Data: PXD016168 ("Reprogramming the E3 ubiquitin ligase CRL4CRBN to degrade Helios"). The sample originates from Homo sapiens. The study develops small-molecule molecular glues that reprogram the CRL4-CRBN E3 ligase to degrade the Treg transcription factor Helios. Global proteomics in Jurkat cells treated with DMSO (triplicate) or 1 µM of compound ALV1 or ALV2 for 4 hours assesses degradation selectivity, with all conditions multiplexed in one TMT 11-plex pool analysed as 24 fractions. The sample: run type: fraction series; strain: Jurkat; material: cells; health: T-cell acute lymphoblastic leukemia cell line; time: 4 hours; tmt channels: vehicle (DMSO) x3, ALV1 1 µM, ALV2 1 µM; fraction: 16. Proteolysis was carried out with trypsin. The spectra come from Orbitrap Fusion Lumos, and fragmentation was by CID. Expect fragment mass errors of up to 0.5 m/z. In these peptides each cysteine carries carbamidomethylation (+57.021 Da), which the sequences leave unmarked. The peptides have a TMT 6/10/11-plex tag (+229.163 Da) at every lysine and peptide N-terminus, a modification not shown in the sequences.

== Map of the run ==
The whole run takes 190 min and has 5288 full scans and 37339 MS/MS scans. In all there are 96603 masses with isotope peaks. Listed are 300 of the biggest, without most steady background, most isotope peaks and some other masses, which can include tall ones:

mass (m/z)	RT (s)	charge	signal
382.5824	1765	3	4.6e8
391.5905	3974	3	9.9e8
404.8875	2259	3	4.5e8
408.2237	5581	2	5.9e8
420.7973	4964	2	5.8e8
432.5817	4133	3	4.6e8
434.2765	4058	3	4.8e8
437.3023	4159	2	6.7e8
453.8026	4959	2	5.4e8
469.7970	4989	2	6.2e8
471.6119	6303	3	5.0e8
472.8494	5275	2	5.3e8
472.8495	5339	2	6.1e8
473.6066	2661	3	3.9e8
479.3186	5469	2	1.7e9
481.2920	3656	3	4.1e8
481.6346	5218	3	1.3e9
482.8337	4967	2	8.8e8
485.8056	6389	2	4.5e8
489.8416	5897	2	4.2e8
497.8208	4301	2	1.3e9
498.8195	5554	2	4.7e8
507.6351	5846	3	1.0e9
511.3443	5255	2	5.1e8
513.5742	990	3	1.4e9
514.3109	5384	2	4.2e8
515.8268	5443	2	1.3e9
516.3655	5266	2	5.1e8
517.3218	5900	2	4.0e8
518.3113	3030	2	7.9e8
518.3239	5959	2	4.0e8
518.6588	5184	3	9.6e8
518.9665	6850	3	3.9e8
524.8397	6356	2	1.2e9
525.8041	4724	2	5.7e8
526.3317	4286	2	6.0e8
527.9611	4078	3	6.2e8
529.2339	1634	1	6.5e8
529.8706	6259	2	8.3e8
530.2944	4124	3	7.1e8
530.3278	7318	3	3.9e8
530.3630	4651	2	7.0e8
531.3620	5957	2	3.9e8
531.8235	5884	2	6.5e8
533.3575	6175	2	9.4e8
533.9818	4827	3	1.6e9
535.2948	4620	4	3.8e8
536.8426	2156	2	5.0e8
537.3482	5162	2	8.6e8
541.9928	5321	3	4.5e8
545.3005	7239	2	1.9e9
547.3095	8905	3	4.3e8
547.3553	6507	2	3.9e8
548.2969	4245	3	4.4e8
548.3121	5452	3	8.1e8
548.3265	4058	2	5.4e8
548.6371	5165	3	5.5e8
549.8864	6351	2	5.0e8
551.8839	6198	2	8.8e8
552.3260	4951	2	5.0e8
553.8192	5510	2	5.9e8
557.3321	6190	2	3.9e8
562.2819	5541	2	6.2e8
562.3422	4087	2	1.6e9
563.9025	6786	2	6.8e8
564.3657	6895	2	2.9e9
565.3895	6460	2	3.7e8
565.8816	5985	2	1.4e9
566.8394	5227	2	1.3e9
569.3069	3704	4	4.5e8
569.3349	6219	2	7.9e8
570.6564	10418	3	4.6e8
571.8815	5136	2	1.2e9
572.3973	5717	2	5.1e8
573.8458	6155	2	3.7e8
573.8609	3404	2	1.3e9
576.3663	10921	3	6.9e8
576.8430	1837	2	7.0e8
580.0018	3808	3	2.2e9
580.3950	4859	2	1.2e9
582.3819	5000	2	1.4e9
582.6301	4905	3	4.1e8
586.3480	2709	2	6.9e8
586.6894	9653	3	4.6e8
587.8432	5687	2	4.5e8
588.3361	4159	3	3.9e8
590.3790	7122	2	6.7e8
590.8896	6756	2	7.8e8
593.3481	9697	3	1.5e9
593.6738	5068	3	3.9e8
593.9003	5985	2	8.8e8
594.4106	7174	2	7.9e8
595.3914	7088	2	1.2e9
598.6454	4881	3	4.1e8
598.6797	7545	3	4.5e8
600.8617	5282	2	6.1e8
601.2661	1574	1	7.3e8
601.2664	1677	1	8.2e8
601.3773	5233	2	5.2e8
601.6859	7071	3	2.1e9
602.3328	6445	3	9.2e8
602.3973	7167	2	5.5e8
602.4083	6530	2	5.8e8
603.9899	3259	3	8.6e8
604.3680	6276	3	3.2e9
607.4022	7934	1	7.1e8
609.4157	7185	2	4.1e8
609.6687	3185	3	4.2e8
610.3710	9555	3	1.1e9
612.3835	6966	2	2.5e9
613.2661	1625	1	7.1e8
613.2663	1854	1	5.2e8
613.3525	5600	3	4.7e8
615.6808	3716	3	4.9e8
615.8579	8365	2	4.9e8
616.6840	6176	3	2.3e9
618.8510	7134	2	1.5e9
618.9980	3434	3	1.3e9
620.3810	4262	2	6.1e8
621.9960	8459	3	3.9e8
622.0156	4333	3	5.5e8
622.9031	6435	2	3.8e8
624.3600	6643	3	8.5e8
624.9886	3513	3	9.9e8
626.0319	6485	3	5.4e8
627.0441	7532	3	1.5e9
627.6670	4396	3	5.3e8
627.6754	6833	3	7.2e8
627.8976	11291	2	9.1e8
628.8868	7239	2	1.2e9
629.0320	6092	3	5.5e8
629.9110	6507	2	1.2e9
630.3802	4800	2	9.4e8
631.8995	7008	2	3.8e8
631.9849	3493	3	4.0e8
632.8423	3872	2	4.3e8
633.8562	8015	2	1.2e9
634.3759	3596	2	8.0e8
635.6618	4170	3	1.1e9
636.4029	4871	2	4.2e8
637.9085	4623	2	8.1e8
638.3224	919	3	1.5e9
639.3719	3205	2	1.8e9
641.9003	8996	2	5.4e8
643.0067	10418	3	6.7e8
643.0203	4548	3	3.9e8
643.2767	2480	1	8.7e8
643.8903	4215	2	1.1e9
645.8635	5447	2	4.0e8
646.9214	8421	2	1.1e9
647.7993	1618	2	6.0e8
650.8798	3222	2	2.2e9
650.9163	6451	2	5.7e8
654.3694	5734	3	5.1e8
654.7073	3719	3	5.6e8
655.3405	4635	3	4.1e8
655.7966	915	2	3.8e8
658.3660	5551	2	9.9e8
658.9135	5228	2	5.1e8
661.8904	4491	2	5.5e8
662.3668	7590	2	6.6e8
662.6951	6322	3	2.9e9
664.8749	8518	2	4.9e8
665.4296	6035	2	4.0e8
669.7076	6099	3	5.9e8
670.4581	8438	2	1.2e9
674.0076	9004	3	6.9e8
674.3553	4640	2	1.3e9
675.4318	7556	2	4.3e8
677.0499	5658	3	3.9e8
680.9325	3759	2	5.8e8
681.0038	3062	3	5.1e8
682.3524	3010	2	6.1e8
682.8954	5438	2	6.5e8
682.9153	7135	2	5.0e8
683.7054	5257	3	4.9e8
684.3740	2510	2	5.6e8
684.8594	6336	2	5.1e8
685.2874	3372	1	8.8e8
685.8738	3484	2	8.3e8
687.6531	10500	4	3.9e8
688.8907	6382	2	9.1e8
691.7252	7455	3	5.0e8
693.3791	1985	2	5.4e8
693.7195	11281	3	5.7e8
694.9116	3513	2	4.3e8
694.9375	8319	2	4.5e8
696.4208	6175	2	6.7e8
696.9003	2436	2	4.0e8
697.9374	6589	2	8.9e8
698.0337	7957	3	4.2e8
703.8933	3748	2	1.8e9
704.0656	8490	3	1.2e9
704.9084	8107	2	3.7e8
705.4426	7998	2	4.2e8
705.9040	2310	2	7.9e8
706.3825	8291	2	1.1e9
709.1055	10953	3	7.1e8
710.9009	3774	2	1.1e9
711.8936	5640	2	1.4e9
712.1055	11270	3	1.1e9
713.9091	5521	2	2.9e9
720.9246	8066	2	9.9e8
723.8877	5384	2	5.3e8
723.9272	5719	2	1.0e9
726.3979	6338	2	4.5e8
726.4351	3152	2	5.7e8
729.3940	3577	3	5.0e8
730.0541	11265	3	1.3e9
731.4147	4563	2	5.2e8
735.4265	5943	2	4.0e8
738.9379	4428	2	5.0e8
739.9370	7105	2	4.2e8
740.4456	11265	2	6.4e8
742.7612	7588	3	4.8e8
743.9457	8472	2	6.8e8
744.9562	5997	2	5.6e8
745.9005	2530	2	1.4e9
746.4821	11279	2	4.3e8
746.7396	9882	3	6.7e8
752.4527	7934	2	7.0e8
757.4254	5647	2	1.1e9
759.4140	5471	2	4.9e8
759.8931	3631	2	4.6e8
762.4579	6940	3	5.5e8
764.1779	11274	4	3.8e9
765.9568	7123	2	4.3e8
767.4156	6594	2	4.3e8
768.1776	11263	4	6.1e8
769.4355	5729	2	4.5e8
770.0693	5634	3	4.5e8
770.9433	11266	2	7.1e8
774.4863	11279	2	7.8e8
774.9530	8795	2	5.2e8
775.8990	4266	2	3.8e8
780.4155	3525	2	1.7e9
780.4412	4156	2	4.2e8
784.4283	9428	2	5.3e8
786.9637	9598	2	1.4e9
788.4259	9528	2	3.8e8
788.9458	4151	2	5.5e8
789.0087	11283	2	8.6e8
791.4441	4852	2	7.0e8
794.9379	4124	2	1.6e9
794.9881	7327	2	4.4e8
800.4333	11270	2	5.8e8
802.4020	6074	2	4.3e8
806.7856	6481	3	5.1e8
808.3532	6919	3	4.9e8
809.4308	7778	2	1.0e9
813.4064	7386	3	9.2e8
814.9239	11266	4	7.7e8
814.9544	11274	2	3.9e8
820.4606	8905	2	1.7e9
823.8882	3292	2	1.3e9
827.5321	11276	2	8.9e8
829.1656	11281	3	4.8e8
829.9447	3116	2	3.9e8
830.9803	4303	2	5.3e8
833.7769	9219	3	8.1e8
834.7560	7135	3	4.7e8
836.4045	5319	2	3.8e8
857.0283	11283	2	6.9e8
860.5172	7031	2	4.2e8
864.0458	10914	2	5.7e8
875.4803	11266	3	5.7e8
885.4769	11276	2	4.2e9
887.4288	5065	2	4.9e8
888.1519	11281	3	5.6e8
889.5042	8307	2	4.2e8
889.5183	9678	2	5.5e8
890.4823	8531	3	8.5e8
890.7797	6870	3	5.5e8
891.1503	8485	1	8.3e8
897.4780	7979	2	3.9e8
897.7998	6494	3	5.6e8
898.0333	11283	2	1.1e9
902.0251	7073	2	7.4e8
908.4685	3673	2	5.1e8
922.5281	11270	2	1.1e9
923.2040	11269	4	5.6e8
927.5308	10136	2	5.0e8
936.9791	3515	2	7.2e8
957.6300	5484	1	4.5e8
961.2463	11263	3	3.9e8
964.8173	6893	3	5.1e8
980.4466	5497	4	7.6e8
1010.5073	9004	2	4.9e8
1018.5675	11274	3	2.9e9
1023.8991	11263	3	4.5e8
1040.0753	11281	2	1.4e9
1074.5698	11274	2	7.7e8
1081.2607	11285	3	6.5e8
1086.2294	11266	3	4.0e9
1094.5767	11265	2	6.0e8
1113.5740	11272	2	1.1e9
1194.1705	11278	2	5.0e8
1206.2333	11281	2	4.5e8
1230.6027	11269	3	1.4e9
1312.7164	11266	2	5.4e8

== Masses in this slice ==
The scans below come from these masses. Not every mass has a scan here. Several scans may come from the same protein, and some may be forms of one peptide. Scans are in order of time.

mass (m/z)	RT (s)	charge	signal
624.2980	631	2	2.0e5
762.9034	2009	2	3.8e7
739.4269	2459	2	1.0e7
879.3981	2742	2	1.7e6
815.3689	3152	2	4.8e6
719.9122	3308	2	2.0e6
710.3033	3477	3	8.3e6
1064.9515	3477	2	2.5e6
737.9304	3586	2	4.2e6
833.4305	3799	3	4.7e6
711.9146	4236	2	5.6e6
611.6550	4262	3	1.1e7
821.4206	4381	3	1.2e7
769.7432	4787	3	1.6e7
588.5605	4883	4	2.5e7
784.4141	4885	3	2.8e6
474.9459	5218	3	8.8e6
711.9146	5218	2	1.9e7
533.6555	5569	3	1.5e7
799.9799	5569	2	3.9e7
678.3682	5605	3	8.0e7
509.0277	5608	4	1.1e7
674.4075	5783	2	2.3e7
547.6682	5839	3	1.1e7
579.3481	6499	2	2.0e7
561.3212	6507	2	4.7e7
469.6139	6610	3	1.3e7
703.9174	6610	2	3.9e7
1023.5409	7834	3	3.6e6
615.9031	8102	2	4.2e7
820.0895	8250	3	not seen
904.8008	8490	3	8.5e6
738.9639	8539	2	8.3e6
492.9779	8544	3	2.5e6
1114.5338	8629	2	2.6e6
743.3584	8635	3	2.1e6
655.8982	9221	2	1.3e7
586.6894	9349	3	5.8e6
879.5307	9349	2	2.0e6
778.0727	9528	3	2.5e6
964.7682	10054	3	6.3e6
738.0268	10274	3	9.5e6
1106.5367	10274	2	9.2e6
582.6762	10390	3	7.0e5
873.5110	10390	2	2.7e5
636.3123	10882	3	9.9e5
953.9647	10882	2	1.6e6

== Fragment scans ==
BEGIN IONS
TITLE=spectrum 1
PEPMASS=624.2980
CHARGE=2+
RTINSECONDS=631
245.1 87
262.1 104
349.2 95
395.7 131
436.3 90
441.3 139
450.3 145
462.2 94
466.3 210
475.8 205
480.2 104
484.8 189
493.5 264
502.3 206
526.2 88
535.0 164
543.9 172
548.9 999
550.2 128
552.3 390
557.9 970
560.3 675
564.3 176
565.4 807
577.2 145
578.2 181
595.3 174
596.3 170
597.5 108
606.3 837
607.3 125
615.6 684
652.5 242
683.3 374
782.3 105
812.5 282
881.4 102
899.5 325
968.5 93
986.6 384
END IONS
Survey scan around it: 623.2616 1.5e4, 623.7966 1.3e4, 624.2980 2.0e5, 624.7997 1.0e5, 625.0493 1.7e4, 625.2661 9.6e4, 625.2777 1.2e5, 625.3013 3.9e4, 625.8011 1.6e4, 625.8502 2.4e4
Putative peptide: HVVSCSSQD
Reliability: 0.99
Protein: DNA repair protein XRCC1 (XRCC1, P18887)
Peak annotations:
y2: 262.1
y3: 349.2
y4: 436.3
y5: 596.3
y6: 683.3
y7: 782.3
y8: 881.4
b2: 466.3
b3: 565.4
b4: 652.5
b5: 812.5
b6: 899.5
b6++: 450.3
b7: 986.6
b8++: 557.9
y2-NH3: 245.1
b7-H2O: 968.5
parent-H2O++: 615.6

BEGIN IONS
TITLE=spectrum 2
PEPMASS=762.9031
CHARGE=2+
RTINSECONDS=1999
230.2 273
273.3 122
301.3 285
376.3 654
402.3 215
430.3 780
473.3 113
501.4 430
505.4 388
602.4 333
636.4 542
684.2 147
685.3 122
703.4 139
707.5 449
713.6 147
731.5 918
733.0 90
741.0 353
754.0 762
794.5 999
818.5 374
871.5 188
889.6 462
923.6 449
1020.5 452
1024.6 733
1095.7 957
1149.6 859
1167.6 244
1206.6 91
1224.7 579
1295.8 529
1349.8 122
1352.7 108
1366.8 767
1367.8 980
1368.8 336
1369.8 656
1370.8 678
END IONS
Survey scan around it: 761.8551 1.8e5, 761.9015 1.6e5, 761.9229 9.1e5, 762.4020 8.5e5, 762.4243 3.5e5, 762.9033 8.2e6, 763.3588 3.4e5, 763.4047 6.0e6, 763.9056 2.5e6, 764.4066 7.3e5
Putative peptide: AQYDDIATRSR
Reliability: 0.70
Could also be: none of these, probability 0.30
Protein: Keratin, type II cuticular Hb3 (KRT83, P78385) (or a close relative), a common contaminant, if the peptide is right
Peak annotations:
y6: 703.4
y7: 818.5
y10: 1224.7
b1: 301.3
b4: 707.5
y10-H2O: 1206.6
a1: 273.3
parent-H2O++: 754.0

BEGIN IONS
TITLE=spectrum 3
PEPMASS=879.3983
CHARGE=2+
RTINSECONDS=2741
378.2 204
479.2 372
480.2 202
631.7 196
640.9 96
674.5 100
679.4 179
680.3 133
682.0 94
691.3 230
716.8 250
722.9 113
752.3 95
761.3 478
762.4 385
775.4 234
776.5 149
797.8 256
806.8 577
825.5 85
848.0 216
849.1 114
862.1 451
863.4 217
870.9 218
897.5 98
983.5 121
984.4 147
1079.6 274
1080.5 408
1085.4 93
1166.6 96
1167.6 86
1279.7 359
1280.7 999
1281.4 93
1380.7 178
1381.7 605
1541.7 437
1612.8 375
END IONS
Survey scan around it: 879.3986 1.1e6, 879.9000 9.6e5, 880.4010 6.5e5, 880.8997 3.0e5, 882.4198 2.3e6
Putative peptide: VTDETSGCSLTCAQ
Reliability: 0.99
Protein: Pre-mRNA-processing factor 19 (PRPF19, Q9UMS4)
Peak annotations:
y3: 378.2
y4: 479.2
y6: 679.4
y9: 983.5
b4: 674.5
b5: 775.4
b8: 1079.6
b9: 1166.6
b10: 1279.7
b11: 1380.7
b5 isotope: 776.5
b9 isotope: 1167.6

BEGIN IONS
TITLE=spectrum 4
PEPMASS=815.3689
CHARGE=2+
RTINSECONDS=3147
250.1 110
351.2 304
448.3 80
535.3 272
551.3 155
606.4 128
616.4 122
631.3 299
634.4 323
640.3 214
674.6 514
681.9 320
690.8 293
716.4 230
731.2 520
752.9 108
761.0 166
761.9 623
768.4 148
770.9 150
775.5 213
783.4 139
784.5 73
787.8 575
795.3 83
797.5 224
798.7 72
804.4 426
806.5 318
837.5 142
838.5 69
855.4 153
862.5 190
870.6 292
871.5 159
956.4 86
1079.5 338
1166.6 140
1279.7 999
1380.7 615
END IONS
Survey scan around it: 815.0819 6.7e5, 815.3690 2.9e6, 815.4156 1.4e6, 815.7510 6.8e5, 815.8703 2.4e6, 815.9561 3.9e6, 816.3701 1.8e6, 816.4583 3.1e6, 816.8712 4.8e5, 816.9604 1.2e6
Compared with scan 3, the neutral mass is about 128.06 Da lighter. The peaks in common include that scan's b4, b5, b8, b9, b10 and b11. Moved by the same mass: scan 3's y3 to 250.1 (y2 here), y4 to 351.2 (y3 here), y6 to 551.3 (y5 here), y9 to 855.4 (y8 here).
Putative peptide: VTDETSGCSLTCA
Reliability: 0.99
Protein: Pre-mRNA-processing factor 19 (PRPF19, Q9UMS4)
Peak annotations:
y2: 250.1
y3: 351.2
y5: 551.3
y7: 768.4
y8: 855.4
y9: 956.4
b4: 674.6
b5: 775.5
b6: 862.5
b8: 1079.5
b9: 1166.6
b10: 1279.7
b11: 1380.7
parent-H2O++: 806.5

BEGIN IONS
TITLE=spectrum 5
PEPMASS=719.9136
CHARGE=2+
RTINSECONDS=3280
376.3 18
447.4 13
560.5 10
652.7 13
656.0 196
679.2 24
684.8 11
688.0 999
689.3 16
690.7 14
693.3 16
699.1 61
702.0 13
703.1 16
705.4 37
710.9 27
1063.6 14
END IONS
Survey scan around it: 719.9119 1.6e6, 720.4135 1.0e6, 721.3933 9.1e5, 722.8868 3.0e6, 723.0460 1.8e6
Putative peptide: LM(+15.99)LQM(+15.99)NAK
Reliability: 0.65
Could also be: RGEFCIAK, probability 0.10; none of these, probability 0.25
The fragments do not clearly separate these candidates.
Protein: M-phase phosphoprotein 6 (MPHOSPH6, Q99547), if the peptide is right
Peak annotations, taking the likeliest candidate:
y1: 376.3
y2: 447.4
b7: 1063.6
parent-H2O++: 710.9

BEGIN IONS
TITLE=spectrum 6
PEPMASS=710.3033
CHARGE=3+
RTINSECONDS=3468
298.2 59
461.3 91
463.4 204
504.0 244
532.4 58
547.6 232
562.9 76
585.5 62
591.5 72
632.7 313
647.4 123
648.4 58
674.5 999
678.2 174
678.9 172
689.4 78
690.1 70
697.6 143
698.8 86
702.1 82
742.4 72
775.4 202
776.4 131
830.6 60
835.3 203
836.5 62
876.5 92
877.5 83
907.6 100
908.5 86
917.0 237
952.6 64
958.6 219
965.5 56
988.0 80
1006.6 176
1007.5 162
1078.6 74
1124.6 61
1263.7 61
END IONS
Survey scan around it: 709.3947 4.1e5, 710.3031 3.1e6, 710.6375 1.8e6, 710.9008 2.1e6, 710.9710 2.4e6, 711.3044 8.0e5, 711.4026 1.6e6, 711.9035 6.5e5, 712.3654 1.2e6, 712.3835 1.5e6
Putative peptide: CELCDVSCTGADAYAAH
Reliability: 0.99
Protein: Zinc finger RNA-binding protein (ZFR, Q96KR1)
Peak annotations:
y3: 298.2
y4: 461.3
y5: 532.4
y6: 647.4
y8: 775.4
y9: 876.5
b3: 632.7
b6: 1006.6
b6++: 504.0
b7++: 547.6
b9++: 678.2
b10-H2O++: 697.6
b5 or b14-H2O++: 907.6
y6 isotope: 648.4
y8 isotope: 776.4

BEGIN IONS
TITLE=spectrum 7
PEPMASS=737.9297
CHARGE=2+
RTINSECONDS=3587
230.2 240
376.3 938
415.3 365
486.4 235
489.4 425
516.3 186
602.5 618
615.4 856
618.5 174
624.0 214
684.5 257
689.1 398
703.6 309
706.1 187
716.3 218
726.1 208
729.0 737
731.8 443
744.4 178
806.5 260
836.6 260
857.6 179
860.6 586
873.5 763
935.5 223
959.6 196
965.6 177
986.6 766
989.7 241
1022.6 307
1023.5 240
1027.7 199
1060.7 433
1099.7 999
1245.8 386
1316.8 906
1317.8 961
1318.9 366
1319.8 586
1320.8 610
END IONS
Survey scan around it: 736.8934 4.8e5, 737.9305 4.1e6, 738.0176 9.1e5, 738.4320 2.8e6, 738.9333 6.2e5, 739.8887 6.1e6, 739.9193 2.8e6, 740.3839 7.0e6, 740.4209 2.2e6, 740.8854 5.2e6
Putative peptide: GQAEEELIK
Reliability: 0.99
Protein: Leucine-rich repeat-containing protein 45 (LRRC45, Q96CN5)
Peak annotations:
y1: 376.3
y2: 489.4
y3: 602.5
y4: 731.8
y5: 860.6
y6: 989.7
y7: 1060.7
b2: 415.3
b3: 486.4
b4: 615.4
b5: 744.4
b6: 873.5
b7: 986.6
b8: 1099.7
parent-H2O++: 729.0

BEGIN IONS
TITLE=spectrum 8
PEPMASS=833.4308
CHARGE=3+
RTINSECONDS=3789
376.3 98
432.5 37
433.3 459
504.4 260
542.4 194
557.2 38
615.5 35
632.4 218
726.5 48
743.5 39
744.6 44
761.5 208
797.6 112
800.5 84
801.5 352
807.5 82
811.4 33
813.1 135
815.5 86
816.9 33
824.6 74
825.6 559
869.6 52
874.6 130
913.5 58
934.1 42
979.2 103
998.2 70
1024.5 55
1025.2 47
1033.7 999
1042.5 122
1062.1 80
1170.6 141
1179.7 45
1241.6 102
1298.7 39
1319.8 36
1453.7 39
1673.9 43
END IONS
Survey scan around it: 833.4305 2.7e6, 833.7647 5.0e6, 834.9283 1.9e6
Putative peptide: SPQPSVPEQSDNELEQAGK
Reliability: 0.99
Protein: N-acetyltransferase ESCO1 (ESCO1, Q5FWF5)
Peak annotations:
y1: 376.3
y2: 433.3
y3: 504.4
y4: 632.4
y5: 761.5
y6: 874.6
y10: 1319.8
y13: 1673.9
y16++: 979.2
b3: 542.4
b5: 726.5
b6: 825.6
b9: 1179.7
b13++: 813.1
b14++: 869.6
b15++: 934.1
b16++: 998.2
b17++: 1033.7
b18++: 1062.1
y4-NH3: 615.5
y5-H2O: 743.5
y5-NH3: 744.6
b6-H2O: 807.5
b17-H2O++: 1024.5
a6: 797.6

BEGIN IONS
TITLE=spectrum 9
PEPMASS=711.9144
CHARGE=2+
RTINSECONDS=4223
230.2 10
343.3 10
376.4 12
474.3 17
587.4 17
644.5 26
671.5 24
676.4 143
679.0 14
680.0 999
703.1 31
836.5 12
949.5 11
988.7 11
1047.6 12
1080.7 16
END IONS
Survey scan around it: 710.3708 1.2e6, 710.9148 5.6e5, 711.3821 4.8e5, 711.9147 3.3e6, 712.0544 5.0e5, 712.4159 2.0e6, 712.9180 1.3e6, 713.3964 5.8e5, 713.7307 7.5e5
Putative peptide: LMLQM(+15.99)NAK
Reliability: 0.90
Protein: M-phase phosphoprotein 6 (MPHOSPH6, Q99547)
Peak annotations:
y1: 376.4
b1: 343.3
b2: 474.3
b3: 587.4
b7: 1047.6
parent-H2O++: 703.1

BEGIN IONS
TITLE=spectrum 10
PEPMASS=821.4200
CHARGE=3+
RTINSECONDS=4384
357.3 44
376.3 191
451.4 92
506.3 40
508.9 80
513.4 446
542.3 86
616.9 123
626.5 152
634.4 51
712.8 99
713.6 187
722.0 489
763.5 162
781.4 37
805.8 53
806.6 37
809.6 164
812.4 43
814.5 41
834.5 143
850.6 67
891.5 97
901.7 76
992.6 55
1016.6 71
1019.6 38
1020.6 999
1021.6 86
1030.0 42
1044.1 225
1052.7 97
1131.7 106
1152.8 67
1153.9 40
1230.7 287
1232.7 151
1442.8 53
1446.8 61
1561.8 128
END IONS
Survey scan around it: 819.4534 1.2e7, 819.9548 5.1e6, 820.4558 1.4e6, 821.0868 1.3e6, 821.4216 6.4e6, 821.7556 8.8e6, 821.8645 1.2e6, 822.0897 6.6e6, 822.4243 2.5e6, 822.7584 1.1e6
Putative peptide: EFQEAGEPITDDSTSLHK
Reliability: 0.99
Protein: FYVE and coiled-coil domain-containing protein 1 (FYCO1, Q9BQS8)
Peak annotations:
y1: 376.3
y2: 513.4
y3: 626.5
y4: 713.6
y4++: 357.3
y5: 814.5
y6: 901.7
y6++: 451.4
y7: 1016.6
y7++: 508.9
y8: 1131.7
y9: 1232.7
y9++: 616.9
y11: 1442.8
y11++: 722.0
y14++: 850.6
y17++: 1052.7
b2: 506.3
b3: 634.4
b4: 763.5
b5: 834.5
b6: 891.5
b7: 1020.6
b9: 1230.7
b11: 1446.8
b12: 1561.8
b12++: 781.4
a7: 992.6
b7 isotope: 1021.6

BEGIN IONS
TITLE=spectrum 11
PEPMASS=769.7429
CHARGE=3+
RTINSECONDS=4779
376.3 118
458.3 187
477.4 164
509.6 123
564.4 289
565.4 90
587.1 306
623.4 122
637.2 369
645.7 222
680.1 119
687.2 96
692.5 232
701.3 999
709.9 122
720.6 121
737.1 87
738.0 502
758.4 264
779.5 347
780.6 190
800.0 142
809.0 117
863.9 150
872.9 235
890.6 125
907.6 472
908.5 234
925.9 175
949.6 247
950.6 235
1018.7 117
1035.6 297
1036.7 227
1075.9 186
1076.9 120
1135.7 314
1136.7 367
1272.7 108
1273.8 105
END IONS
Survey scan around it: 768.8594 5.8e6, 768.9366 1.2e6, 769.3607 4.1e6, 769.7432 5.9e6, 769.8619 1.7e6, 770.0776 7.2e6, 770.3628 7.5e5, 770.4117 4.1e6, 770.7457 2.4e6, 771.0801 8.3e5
Putative peptide: LDVYTQWHQQSQSTK
Reliability: 0.99
Protein: Palladin (PALLD, Q8WX93)
Peak annotations:
y1: 376.3
y2: 477.4
y3: 564.4
y5: 779.5
y6: 907.6
y7: 1035.6
y8++: 587.1
y9++: 680.1
y13++: 925.9
b2: 458.3
b6: 949.6
b7: 1135.7
b8: 1272.7
b8++: 637.2
b9++: 701.3
b12++: 872.9
y6-NH3: 890.6
y4 or a4: 692.5
y3 isotope: 565.4
y5 isotope: 780.6
y6 isotope: 908.5
y7 isotope: 1036.7
b8 isotope: 1273.8

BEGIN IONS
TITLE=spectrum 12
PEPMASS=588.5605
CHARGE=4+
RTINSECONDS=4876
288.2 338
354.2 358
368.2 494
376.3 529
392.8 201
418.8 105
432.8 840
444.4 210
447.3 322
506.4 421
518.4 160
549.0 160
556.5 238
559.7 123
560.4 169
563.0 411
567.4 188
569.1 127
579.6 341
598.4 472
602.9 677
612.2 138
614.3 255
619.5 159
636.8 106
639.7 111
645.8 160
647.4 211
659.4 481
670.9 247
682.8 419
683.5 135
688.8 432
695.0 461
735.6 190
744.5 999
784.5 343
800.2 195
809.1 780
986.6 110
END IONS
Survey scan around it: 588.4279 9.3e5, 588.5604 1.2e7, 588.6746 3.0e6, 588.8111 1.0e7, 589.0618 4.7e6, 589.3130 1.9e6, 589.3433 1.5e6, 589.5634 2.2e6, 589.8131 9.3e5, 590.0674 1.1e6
Putative peptide: TIPGHEFLLQSDHETELR
Reliability: 0.99
Protein: Rho GTPase-activating protein 9 (ARHGAP9, Q9BRR9)
Peak annotations:
y2: 288.2
y4: 518.4
y5: 647.4
y6++: 392.8
y8: 986.6
y10++: 614.3
y11++: 670.9
y12++: 744.5
y13++: 809.1
y16+++: 636.8
b2: 444.4
b4: 598.4
b5++: 368.2
b6++: 432.8
b7++: 506.4
b8++: 563.0
b9++: 619.5
b10++: 683.5
b13+++: 569.1
b14+++: 612.2
b15+++: 645.8
b16+++: 688.8
y9-H2O++: 549.0
y13-H2O++: 800.2
b5 or y12-H2O++: 735.6
y6 or b12++: 784.5

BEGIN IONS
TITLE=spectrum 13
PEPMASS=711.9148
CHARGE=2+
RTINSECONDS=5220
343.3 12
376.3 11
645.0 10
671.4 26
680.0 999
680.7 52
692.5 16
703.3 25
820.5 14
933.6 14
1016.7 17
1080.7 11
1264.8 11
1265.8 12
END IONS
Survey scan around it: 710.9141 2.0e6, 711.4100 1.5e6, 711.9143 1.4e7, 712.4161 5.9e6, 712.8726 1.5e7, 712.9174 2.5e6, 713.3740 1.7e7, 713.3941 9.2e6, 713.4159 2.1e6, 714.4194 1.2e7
Putative peptide: LM(+15.99)LQMNAK
Reliability: 0.90
Protein: M-phase phosphoprotein 6 (MPHOSPH6, Q99547)
Peak annotations:
y1: 376.3
y4: 692.5
y5: 820.5
y6: 933.6
y7: 1080.7

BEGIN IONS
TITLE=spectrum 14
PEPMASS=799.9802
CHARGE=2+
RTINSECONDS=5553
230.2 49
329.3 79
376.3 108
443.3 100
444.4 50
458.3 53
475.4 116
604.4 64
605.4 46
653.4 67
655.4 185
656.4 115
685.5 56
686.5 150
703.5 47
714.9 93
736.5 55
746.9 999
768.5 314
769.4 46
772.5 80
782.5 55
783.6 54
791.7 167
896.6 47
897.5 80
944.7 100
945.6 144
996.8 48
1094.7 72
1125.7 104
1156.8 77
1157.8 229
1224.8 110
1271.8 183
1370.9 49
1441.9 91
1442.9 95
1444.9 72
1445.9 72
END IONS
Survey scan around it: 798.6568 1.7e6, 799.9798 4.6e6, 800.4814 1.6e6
Putative peptide: VNPDLQVEVK
Reliability: 0.99
Protein: Zinc finger RNA-binding protein (ZFR, Q96KR1)
Peak annotations:
y1: 376.3
y2: 475.4
y3: 604.4
y4: 703.5
y6: 944.7
y8: 1156.8
b1: 329.3
b2: 443.3
b4: 655.4
b5: 768.5
b6: 896.6
y2-NH3: 458.3
y4-H2O: 685.5
y4-NH3: 686.5
b5 isotope: 769.4

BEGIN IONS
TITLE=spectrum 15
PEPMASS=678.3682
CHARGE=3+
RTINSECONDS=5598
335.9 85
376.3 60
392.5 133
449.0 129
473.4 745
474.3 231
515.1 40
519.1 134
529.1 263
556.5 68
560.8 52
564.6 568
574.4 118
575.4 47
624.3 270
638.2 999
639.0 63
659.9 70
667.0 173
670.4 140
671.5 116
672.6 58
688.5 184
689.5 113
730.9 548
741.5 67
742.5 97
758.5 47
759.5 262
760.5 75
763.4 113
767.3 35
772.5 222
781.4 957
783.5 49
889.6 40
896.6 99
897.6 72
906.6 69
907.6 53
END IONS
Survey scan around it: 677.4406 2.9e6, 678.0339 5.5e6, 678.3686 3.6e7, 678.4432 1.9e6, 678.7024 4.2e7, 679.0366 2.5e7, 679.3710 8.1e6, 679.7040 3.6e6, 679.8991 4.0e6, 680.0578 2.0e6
Putative peptide: DSTHLICAFANTPK
Reliability: 0.99
Protein: DNA repair protein XRCC1 (XRCC1, P18887)
Peak annotations:
y1: 376.3
y2: 473.4
y3: 574.4
y4: 688.5
y5: 759.5
y6: 906.6
b4: 670.4
b4++: 335.9
b5: 783.5
b5++: 392.5
b6: 896.6
b6++: 449.0
b7++: 529.1
b8++: 564.6
b9++: 638.2
b11++: 730.9
b12++: 781.4
y3-H2O: 556.5
y5-H2O: 741.5
y6-NH3: 889.6
y2 isotope: 474.3
y3 isotope: 575.4
y5 isotope: 760.5
b6 isotope: 897.6

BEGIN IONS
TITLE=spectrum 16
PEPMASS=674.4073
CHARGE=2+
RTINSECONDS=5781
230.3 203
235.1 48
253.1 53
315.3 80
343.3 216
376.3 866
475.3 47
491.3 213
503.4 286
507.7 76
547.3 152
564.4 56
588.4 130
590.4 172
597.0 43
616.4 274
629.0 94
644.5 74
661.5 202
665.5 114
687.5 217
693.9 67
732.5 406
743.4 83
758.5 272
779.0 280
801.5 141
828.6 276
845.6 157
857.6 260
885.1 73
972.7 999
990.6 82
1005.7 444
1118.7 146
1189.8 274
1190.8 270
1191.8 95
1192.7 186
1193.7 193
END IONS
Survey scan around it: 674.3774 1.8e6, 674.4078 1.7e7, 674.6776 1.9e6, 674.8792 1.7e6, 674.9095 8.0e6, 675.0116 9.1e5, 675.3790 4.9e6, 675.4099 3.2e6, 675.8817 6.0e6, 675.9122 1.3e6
Putative peptide: LCIAAVDK
Reliability: 0.99
Protein: Rho GTPase-activating protein 9 (ARHGAP9, Q9BRR9)
Peak annotations:
y1: 376.3
y2: 491.3
y3: 590.4
y4: 661.5
y5: 732.5
y6: 845.6
y7: 1005.7
b1: 343.3
b2: 503.4
b3: 616.4
b4: 687.5
b5: 758.5
b6: 857.6
b7: 972.7
y4-NH3: 644.5
y6-NH3: 828.6
a1: 315.3
a2: 475.3
a3: 588.4
parent-H2O++: 665.5

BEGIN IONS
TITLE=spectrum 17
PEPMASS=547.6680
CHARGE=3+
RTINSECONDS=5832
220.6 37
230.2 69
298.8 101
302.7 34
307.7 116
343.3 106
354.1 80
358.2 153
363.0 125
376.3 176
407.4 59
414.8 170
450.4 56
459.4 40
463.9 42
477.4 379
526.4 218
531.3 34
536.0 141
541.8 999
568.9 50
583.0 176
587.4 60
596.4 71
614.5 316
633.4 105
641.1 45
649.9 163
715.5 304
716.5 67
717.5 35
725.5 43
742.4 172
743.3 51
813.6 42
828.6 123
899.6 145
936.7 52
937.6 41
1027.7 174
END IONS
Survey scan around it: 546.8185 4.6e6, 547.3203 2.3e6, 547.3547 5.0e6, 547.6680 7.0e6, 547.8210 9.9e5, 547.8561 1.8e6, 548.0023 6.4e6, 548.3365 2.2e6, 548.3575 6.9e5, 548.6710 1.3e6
Putative peptide: LPFQLAQHTK
Reliability: 0.99
Protein: Zinc finger protein 654 (ZNF654, Q8IZM8)
Peak annotations:
y1: 376.3
y2: 477.4
y3: 614.5
y3++: 307.7
y4: 742.4
y5: 813.6
y5++: 407.4
y6++: 463.9
y9++: 649.9
b1: 343.3
b3: 587.4
b4: 715.5
b5: 828.6
b5++: 414.8
b6: 899.6
b6++: 450.4
b7: 1027.7
b8++: 583.0
b9++: 633.4
y2-H2O: 459.4
y3-H2O: 596.4
y4-NH3: 725.5
y1-H2O or b4++: 358.2
parent-H2O+++: 541.8
b4 isotope: 716.5
y4 isotope: 743.3

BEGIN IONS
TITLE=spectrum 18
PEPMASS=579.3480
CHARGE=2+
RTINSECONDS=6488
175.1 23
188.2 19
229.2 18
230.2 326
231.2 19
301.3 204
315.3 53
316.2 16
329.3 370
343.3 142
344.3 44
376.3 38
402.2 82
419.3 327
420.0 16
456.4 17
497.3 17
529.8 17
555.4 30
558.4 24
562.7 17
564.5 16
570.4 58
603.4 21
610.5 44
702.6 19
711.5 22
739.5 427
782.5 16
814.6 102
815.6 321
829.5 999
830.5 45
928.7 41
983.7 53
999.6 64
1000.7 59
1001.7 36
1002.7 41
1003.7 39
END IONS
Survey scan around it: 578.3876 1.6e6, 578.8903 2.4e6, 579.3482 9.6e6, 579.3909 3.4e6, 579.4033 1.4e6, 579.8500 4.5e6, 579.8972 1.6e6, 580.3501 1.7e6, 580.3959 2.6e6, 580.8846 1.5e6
Putative peptide: VPALEPFR
Reliability: 0.98
Protein: Probable RNA/DNA demethylase ALKBH6 (ALKBH6, Q3KRA9)
Peak annotations:
y1: 175.1
y3: 419.3
y7: 829.5
b1: 329.3
b4: 610.5
b5: 739.5
b7: 983.7
y3-NH3: 402.2
a1: 301.3
a5: 711.5
parent-H2O++: 570.4
y7 isotope: 830.5

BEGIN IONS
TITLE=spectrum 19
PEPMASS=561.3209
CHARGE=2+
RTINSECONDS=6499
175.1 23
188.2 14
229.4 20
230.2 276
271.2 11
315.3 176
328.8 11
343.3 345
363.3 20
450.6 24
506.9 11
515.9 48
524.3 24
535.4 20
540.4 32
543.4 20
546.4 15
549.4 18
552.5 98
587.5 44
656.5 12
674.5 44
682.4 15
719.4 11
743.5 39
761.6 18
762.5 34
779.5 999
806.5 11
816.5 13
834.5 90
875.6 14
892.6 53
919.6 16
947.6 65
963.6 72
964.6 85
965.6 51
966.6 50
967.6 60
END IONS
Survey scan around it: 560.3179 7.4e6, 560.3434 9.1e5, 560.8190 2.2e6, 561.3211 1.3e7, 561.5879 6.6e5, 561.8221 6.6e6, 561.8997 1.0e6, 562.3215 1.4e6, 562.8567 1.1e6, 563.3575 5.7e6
Putative peptide: LPFSCLR
Reliability: 0.99
Protein: Rab3 GTPase-activating protein non-catalytic subunit (RAB3GAP2, Q9H2M9)
Peak annotations:
y1: 175.1
y4: 535.4
y6: 779.5
b1: 343.3
b3: 587.5
b4: 674.5
b5: 834.5
b6: 947.6
y6-NH3: 762.5
b4-H2O: 656.5
b5-H2O: 816.5
a1: 315.3
parent-H2O++: 552.5

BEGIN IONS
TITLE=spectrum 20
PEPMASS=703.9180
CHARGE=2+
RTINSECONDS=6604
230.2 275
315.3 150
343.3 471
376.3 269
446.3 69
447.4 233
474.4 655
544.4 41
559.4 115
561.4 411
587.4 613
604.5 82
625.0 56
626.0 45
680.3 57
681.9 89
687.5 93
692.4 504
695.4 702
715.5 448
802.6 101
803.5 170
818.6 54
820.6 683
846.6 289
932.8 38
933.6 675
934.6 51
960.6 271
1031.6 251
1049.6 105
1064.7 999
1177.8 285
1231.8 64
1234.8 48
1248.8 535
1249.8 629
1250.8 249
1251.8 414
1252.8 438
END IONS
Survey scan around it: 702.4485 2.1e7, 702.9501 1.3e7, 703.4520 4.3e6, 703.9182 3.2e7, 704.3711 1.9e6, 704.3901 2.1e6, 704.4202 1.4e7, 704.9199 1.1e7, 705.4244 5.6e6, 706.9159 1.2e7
Relative to scan 9, this peptide measures about 15.99 Da lighter. Recurring here: scan 9's b1, b2, b3 and y1. Moved by the same mass: that scan's b7 to 1031.6.
Putative peptide: LMLQMNAK
Reliability: 0.99
Protein: M-phase phosphoprotein 6 (MPHOSPH6, Q99547)
Peak annotations:
y1: 376.3
y2: 447.4
y3: 561.4
y4: 692.4
y5: 820.6
y6: 933.6
y7: 1064.7
b1: 343.3
b2: 474.4
b3: 587.4
b4: 715.5
b5: 846.6
b6: 960.6
b7: 1031.6
y3-NH3: 544.4
y5-H2O: 802.6
y5-NH3: 803.5
a1: 315.3
a2: 446.3
a3: 559.4
a4: 687.5
a5: 818.6
parent-H2O++: 695.4
y6 isotope: 934.6

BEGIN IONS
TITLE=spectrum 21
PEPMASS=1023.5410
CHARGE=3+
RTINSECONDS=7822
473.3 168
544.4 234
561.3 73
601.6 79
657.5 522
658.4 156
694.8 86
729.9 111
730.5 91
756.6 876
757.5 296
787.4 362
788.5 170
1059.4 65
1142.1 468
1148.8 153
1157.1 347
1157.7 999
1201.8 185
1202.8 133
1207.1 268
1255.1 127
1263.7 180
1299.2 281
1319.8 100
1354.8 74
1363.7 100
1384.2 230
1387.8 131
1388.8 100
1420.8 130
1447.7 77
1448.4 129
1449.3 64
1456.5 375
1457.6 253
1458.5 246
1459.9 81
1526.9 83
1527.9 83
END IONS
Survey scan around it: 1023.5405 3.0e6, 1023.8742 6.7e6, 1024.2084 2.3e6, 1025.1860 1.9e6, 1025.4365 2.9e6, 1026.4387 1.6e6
Putative peptide: NEALVPVNSSLQEAWGKPEEEQR
Reliability: 0.99
Protein: FYVE and coiled-coil domain-containing protein 1 (FYCO1, Q9BQS8)
Peak annotations:
y4: 561.3
y6: 787.4
y8: 1201.8
y8++: 601.6
y9: 1387.8
y10++: 729.9
y16++: 1059.4
y18++: 1157.1
y19++: 1207.1
y20++: 1263.7
y21++: 1299.2
y22++: 1363.7
b2: 473.3
b3: 544.4
b4: 657.5
b5: 756.6
b17++: 1142.1
b19++: 1255.1
b21++: 1384.2
b22++: 1447.7
b4 isotope: 658.4
b5 isotope: 757.5
y6 isotope: 788.5
y8 isotope: 1202.8
y9 isotope: 1388.8

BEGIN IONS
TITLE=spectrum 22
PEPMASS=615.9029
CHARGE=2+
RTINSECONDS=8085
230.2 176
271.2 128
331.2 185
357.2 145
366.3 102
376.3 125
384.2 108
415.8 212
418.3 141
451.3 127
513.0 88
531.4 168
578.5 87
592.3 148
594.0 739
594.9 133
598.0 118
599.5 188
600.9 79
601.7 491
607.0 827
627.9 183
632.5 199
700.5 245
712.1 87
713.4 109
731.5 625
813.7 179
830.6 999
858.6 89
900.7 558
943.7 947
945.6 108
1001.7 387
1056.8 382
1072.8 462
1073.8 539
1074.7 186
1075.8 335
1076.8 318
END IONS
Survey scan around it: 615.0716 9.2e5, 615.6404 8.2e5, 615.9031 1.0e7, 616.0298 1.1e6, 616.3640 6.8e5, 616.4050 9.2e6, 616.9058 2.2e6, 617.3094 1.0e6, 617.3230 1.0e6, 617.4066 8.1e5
Putative peptide: TSLTVVLLR
Reliability: 0.99
Protein: Intercellular adhesion molecule 3 (ICAM3, P32942)
Peak annotations:
y5: 599.5
y6: 700.5
y7: 813.7
y8: 900.7
b1: 331.2
b2: 418.3
b3: 531.4
b4: 632.5
b5: 731.5
b6: 830.6
b7: 943.7
b8: 1056.8
y2-NH3: 271.2
y3-NH3: 384.2
parent-H2O++: 607.0

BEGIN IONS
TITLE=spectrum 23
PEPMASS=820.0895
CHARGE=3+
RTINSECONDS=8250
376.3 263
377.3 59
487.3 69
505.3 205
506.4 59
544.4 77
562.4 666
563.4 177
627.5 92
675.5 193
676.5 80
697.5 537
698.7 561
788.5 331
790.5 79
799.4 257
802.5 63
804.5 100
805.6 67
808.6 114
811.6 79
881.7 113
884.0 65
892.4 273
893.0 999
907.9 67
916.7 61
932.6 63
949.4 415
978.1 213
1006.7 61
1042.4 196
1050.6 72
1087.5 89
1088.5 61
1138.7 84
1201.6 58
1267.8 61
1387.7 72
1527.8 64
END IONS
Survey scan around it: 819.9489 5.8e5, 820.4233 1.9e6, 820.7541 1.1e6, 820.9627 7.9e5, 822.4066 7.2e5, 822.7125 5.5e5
Putative peptide: QEPIPSDAAQEMQELGEK
Reliability: 0.99
Protein: FYVE and coiled-coil domain-containing protein 1 (FYCO1, Q9BQS8)
Peak annotations:
y1: 376.3
y2: 505.3
y3: 562.4
y4: 675.5
y5: 804.5
y6: 932.6
y14++: 881.7
b4: 697.5
b9: 1138.7
b11++: 698.7
b14++: 892.4
b15++: 949.4
y3-H2O: 544.4
b8-NH3: 1050.6
y1 isotope: 377.3
y2 isotope: 506.4
y3 isotope: 563.4
y4 isotope: 676.5
y5 isotope: 805.6

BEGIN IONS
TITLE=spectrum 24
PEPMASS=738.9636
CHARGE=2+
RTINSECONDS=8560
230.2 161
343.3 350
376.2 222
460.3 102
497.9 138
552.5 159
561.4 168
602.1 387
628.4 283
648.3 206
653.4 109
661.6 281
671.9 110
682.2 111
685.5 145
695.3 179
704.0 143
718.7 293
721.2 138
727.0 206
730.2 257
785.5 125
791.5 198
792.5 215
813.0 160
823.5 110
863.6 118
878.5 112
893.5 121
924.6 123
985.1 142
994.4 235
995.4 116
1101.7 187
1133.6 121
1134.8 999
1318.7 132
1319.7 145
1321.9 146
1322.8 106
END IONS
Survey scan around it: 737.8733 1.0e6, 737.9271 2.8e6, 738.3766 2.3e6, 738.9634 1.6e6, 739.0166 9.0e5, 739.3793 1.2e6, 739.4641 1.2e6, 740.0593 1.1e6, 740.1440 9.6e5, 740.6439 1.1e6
Putative peptide: LPITGLYNK
Reliability: 0.98
Protein: Zinc finger protein 526 (ZNF526, Q8TF50)
Peak annotations:
y1: 376.2
y3: 653.4
y5: 823.5
y6: 924.6
y8: 1134.8
b1: 343.3
b8: 1101.7
parent-H2O++: 730.2

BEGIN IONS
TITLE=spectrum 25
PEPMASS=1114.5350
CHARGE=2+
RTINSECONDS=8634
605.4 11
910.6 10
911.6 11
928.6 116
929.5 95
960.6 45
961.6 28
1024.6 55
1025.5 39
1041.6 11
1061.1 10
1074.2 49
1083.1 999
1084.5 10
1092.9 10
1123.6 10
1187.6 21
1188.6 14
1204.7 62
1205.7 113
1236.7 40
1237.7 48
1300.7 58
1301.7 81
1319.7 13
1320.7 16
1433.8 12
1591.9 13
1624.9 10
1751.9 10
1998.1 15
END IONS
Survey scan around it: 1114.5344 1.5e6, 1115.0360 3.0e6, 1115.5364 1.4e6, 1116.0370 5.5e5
Putative peptide: TM(+15.99)CGTLDYLPPEMIEGR
Reliability: 0.90
Protein: Aurora kinase B (AURKB, Q96GD4) (or a close relative)
Peak annotations:
y5: 605.4
y8: 928.6
y10: 1204.7
b9: 1300.7
y11-H2O: 1301.7

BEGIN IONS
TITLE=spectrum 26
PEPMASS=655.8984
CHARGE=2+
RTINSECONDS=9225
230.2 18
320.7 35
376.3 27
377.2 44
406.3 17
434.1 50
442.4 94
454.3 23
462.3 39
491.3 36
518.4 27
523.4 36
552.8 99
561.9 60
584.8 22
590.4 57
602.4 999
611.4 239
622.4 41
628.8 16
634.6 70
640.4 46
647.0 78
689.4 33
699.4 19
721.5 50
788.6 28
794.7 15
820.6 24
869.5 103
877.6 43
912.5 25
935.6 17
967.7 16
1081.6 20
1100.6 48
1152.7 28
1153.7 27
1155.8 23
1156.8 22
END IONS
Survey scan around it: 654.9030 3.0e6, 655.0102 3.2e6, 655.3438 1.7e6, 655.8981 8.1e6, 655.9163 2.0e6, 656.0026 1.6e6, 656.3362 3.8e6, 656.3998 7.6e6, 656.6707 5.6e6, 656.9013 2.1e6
Putative peptide: VLPPSALQSVA
Reliability: 0.60
Could also be: none of these, probability 0.40
Protein: Aurora kinase B (AURKB, Q96GD4), if the peptide is right
Peak annotations:
y9: 869.5
b2: 442.4
parent-H2O++: 647.0

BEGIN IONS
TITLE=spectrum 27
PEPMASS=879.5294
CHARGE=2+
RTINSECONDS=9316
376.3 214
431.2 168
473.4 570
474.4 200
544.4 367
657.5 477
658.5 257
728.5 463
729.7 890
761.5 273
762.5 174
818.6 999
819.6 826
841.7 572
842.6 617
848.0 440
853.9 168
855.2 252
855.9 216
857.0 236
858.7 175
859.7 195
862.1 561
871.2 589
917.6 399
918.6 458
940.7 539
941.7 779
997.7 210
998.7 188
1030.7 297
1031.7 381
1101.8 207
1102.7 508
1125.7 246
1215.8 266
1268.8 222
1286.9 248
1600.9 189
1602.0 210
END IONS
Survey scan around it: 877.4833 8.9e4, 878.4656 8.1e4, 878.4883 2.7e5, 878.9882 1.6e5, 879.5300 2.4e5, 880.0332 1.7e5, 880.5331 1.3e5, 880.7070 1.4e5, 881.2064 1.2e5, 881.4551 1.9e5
Putative peptide: SNLLALVGGGSSPK
Reliability: 0.99
Protein: WD repeat domain phosphoinositide-interacting protein 4 (WDR45, Q9Y484)
Peak annotations:
y1: 376.3
y2: 473.4
y6: 761.5
y7: 818.6
y8: 917.6
y9: 1030.7
y10: 1101.8
b2: 431.2
b3: 544.4
b4: 657.5
b5: 728.5
b6: 841.7
b7: 940.7
b8: 997.7
b12-NH3: 1268.8
y2 isotope: 474.4
b4 isotope: 658.5
y6 isotope: 762.5

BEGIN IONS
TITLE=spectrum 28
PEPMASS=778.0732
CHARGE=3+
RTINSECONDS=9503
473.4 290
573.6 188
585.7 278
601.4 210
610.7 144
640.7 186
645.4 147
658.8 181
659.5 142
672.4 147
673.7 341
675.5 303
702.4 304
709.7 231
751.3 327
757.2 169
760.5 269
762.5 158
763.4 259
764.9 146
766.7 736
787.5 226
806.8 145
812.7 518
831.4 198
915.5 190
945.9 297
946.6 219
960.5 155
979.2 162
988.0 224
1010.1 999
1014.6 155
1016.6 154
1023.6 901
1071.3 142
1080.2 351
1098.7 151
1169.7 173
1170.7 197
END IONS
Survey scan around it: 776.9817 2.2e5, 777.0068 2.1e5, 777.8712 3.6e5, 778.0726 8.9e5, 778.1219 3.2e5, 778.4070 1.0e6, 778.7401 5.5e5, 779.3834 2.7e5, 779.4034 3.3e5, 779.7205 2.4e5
Putative peptide: LVILDEADAM(+15.99)TQDAQNALR
Reliability: 0.99
Protein: Replication factor C subunit 5 (RFC5, P40937)
Peak annotations:
y4: 473.4
y5: 601.4
y6: 672.4
y7: 787.5
y8: 915.5
y9: 1016.6
y12++: 675.5
y17++: 945.9
b8: 1098.7
b9: 1169.7
b9++: 585.7
b10++: 658.8
b11++: 709.7
b13++: 831.4

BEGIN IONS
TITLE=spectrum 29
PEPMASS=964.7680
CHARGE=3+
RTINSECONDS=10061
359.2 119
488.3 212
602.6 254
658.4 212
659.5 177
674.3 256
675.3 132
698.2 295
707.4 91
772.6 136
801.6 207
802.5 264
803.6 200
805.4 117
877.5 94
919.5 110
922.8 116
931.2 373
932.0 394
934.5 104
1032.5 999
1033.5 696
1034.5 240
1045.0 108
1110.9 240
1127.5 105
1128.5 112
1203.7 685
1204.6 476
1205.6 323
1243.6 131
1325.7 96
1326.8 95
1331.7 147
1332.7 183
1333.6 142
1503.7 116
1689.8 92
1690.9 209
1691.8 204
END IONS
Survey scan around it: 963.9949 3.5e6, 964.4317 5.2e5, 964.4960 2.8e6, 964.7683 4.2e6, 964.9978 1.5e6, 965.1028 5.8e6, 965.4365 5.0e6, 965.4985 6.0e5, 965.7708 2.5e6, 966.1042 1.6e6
Putative peptide: EES(+79.97)TYLPLTSMQPTEAMGEEPSR
Reliability: 0.70
Could also be: EEST(+79.97)YLPLTSMQPTEAMGEEPSR, probability 0.20
Too few site-determining ions to place the modification firmly.
Protein: Intercellular adhesion molecule 3 (ICAM3, P32942)
Peak annotations, taking the likeliest candidate:
y3: 359.2
y6: 674.3
y7: 805.4
y11++: 602.6
y12: 1331.7
y17++: 931.2
b5: 919.5
b6: 1032.5
b12: 1689.8
b4-H3PO4: 658.4
b6-H3PO4: 934.5
b9-H2O: 1325.7
b11-H2O++: 772.6
y4 or b2: 488.3
parent-H3PO4+++: 932.0
y6 isotope: 675.3
b6 isotope: 1033.5
b9-H2O isotope: 1326.8

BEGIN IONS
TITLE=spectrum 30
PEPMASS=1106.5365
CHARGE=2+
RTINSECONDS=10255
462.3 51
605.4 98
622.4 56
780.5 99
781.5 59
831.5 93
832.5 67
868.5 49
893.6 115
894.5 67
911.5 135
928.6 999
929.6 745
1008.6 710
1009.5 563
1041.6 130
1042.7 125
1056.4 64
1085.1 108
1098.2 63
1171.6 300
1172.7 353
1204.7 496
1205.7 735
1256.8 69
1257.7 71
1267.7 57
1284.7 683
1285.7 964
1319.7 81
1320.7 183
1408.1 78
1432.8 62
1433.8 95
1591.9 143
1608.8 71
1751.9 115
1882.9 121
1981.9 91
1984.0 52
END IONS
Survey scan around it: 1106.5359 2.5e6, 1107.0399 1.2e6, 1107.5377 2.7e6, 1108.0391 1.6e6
Against scan 25, the neutral mass is about 16.00 Da lighter. Shared peaks include that scan's y5, y8 and y10. Moved by the same mass: that scan's b9 to 1284.7.
Putative peptide: TMCGTLDYLPPEMIEGR
Reliability: 0.99
Protein: Aurora kinase B (AURKB, Q96GD4) (or a close relative)
Peak annotations:
y5: 605.4
y7: 831.5
y8: 928.6
y9: 1041.6
y10: 1204.7
y11: 1319.7
y12: 1432.8
b2: 462.3
b3: 622.4
b5: 780.5
b6: 893.6
b7: 1008.6
b8: 1171.6
b9: 1284.7
y8-NH3: 911.5
b9-NH3: 1267.7
a9: 1256.8
b5 isotope: 781.5
b6 isotope: 894.5
y8 isotope: 929.6
b7 isotope: 1009.5

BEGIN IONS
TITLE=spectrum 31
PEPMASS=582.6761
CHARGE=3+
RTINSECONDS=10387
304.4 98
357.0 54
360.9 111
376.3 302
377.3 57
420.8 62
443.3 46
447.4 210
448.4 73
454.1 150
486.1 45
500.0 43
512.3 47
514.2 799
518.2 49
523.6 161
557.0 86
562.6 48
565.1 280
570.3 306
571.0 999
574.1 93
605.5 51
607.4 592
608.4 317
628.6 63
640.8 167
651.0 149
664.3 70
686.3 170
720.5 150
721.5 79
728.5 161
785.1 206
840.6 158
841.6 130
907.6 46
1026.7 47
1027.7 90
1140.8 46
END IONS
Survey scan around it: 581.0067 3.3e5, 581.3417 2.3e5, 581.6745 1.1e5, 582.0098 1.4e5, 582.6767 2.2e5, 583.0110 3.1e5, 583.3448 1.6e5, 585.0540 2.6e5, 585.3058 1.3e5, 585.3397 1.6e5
Putative peptide: IAANLQWICAK
Reliability: 0.99
Protein: Calmodulin-regulated spectrin-associated protein 1 (CAMSAP1, Q5T5Y3)
Peak annotations:
y1: 376.3
y2: 447.4
y3: 607.4
y3++: 304.4
y4: 720.5
y4++: 360.9
y5++: 454.1
b5++: 357.0
b6: 840.6
b6++: 420.8
b7: 1026.7
b7++: 514.2
b8++: 570.3
b10++: 686.3
y1 isotope: 377.3
y2 isotope: 448.4
y4 isotope: 721.5

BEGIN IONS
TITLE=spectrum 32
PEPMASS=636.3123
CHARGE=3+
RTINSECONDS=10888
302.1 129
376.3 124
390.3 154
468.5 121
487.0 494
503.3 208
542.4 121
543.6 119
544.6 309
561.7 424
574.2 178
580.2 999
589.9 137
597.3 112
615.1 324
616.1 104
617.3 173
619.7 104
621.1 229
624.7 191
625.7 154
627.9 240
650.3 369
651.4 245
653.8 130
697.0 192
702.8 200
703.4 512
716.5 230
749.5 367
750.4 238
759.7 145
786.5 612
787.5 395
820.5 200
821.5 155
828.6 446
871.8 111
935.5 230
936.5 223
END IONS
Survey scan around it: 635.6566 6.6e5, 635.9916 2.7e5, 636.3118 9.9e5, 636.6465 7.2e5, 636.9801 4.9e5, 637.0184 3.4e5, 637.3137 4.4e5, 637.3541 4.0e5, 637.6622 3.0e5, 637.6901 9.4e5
Putative peptide: ALQDEWDAVM(+15.99)LHSF
Reliability: 0.99
Protein: Pre-mRNA-processing factor 19 (PRPF19, Q9UMS4)
Peak annotations:
y3: 390.3
y4: 503.3
y5: 650.3
y6: 749.5
y7: 820.5
y8: 935.5
y8++: 468.5
y9++: 561.7
b3: 542.4
b5: 786.5
b6++: 487.0
b7++: 544.6
b8++: 580.2
b10++: 702.8
b11++: 759.7
b5 isotope: 787.5

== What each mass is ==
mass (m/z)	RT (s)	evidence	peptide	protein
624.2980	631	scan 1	HVVSCSSQD	XRCC1
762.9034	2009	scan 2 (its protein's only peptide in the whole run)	AQYDDIATRSR (uncertain)	KRT83 (or a close relative), a contaminant, if the peptide is right (rests on one peptide)
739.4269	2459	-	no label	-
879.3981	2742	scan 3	VTDETSGCSLTCAQ	PRPF19
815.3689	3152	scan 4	VTDETSGCSLTCA	PRPF19
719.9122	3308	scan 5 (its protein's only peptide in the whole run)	LM(+15.99)LQM(+15.99)NAK (uncertain)	MPHOSPH6, if the peptide is right (rests on one peptide)
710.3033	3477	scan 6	CELCDVSCTGADAYAAH	ZFR
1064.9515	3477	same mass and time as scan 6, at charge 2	CELCDVSCTGADAYAAH	ZFR
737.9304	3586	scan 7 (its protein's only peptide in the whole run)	GQAEEELIK	LRRC45 (rests on one peptide)
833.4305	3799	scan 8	SPQPSVPEQSDNELEQAGK	ESCO1
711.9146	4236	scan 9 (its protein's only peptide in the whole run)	LMLQM(+15.99)NAK	MPHOSPH6 (rests on one peptide)
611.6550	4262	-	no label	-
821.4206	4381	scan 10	EFQEAGEPITDDSTSLHK	FYCO1
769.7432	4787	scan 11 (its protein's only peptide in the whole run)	LDVYTQWHQQSQSTK	PALLD (rests on one peptide)
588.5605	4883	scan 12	TIPGHEFLLQSDHETELR	ARHGAP9
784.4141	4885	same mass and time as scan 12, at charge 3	TIPGHEFLLQSDHETELR	ARHGAP9
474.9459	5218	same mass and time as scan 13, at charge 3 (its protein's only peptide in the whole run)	LM(+15.99)LQMNAK	MPHOSPH6 (rests on one peptide)
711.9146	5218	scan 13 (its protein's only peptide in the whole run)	LM(+15.99)LQMNAK	MPHOSPH6 (rests on one peptide)
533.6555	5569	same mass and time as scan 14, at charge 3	VNPDLQVEVK	ZFR
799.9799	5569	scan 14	VNPDLQVEVK	ZFR
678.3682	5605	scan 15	DSTHLICAFANTPK	XRCC1
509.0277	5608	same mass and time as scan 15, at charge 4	DSTHLICAFANTPK	XRCC1
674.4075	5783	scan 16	LCIAAVDK	ARHGAP9
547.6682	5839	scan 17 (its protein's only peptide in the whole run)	LPFQLAQHTK	ZNF654 (rests on one peptide)
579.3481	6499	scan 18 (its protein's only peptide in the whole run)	VPALEPFR	ALKBH6 (rests on one peptide)
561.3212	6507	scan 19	LPFSCLR	RAB3GAP2
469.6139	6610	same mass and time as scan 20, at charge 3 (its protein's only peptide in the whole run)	LMLQMNAK	MPHOSPH6 (rests on one peptide)
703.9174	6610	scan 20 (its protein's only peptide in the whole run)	LMLQMNAK	MPHOSPH6 (rests on one peptide)
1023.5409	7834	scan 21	NEALVPVNSSLQEAWGKPEEEQR	FYCO1
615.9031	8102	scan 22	TSLTVVLLR	ICAM3
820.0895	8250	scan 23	QEPIPSDAAQEMQELGEK	FYCO1
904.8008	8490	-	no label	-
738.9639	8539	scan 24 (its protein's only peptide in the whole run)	LPITGLYNK	ZNF526 (rests on one peptide)
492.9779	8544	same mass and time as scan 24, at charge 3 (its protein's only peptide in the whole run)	LPITGLYNK	ZNF526 (rests on one peptide)
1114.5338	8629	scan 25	TM(+15.99)CGTLDYLPPEMIEGR	AURKB (or a close relative)
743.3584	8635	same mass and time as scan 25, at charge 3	TM(+15.99)CGTLDYLPPEMIEGR	AURKB (or a close relative)
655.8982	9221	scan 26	VLPPSALQSVA (uncertain)	AURKB, if the peptide is right
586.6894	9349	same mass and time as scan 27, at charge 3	SNLLALVGGGSSPK	WDR45
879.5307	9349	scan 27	SNLLALVGGGSSPK	WDR45
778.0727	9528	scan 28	LVILDEADAM(+15.99)TQDAQNALR	RFC5
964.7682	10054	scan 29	EES(+79.97)TYLPLTSMQPTEAMGEEPSR (site uncertain)	ICAM3
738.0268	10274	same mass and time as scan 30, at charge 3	TMCGTLDYLPPEMIEGR	AURKB (or a close relative)
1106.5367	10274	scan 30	TMCGTLDYLPPEMIEGR	AURKB (or a close relative)
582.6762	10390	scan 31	IAANLQWICAK	CAMSAP1
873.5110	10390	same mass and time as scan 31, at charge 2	IAANLQWICAK	CAMSAP1
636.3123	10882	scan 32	ALQDEWDAVM(+15.99)LHSF	PRPF19
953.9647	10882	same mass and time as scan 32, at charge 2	ALQDEWDAVM(+15.99)LHSF	PRPF19

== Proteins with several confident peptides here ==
- Scans 1 and 15: 2 peptides of DNA repair protein XRCC1 (XRCC1, P18887). These scans cover residues 8-16 and 356-369 of its 633 residues.
- Scans 3, 4 and 32: 3 peptides of Pre-mRNA-processing factor 19 (PRPF19, Q9UMS4). These scans cover residues 77-90 and 344-357 of its 504 residues.
- Scans 6 and 14: 2 peptides of Zinc finger RNA-binding protein (ZFR, Q96KR1). These scans cover residues 384-400 and 614-623 of its 1074 residues.
- Scans 10, 21 and 23: 3 peptides of FYVE and coiled-coil domain-containing protein 1 (FYCO1, Q9BQS8). These scans cover residues 27-44, 389-406 and 571-593 of its 1478 residues.
- Scans 12 and 16: 2 peptides of Rho GTPase-activating protein 9 (ARHGAP9, Q9BRR9). These scans cover residues 407-424 and 561-568 of its 750 residues.
- Scans 22 and 29: 2 peptides of Intercellular adhesion molecule 3 (ICAM3, P32942). These scans cover residues 148-156 and 523-545 of its 547 residues.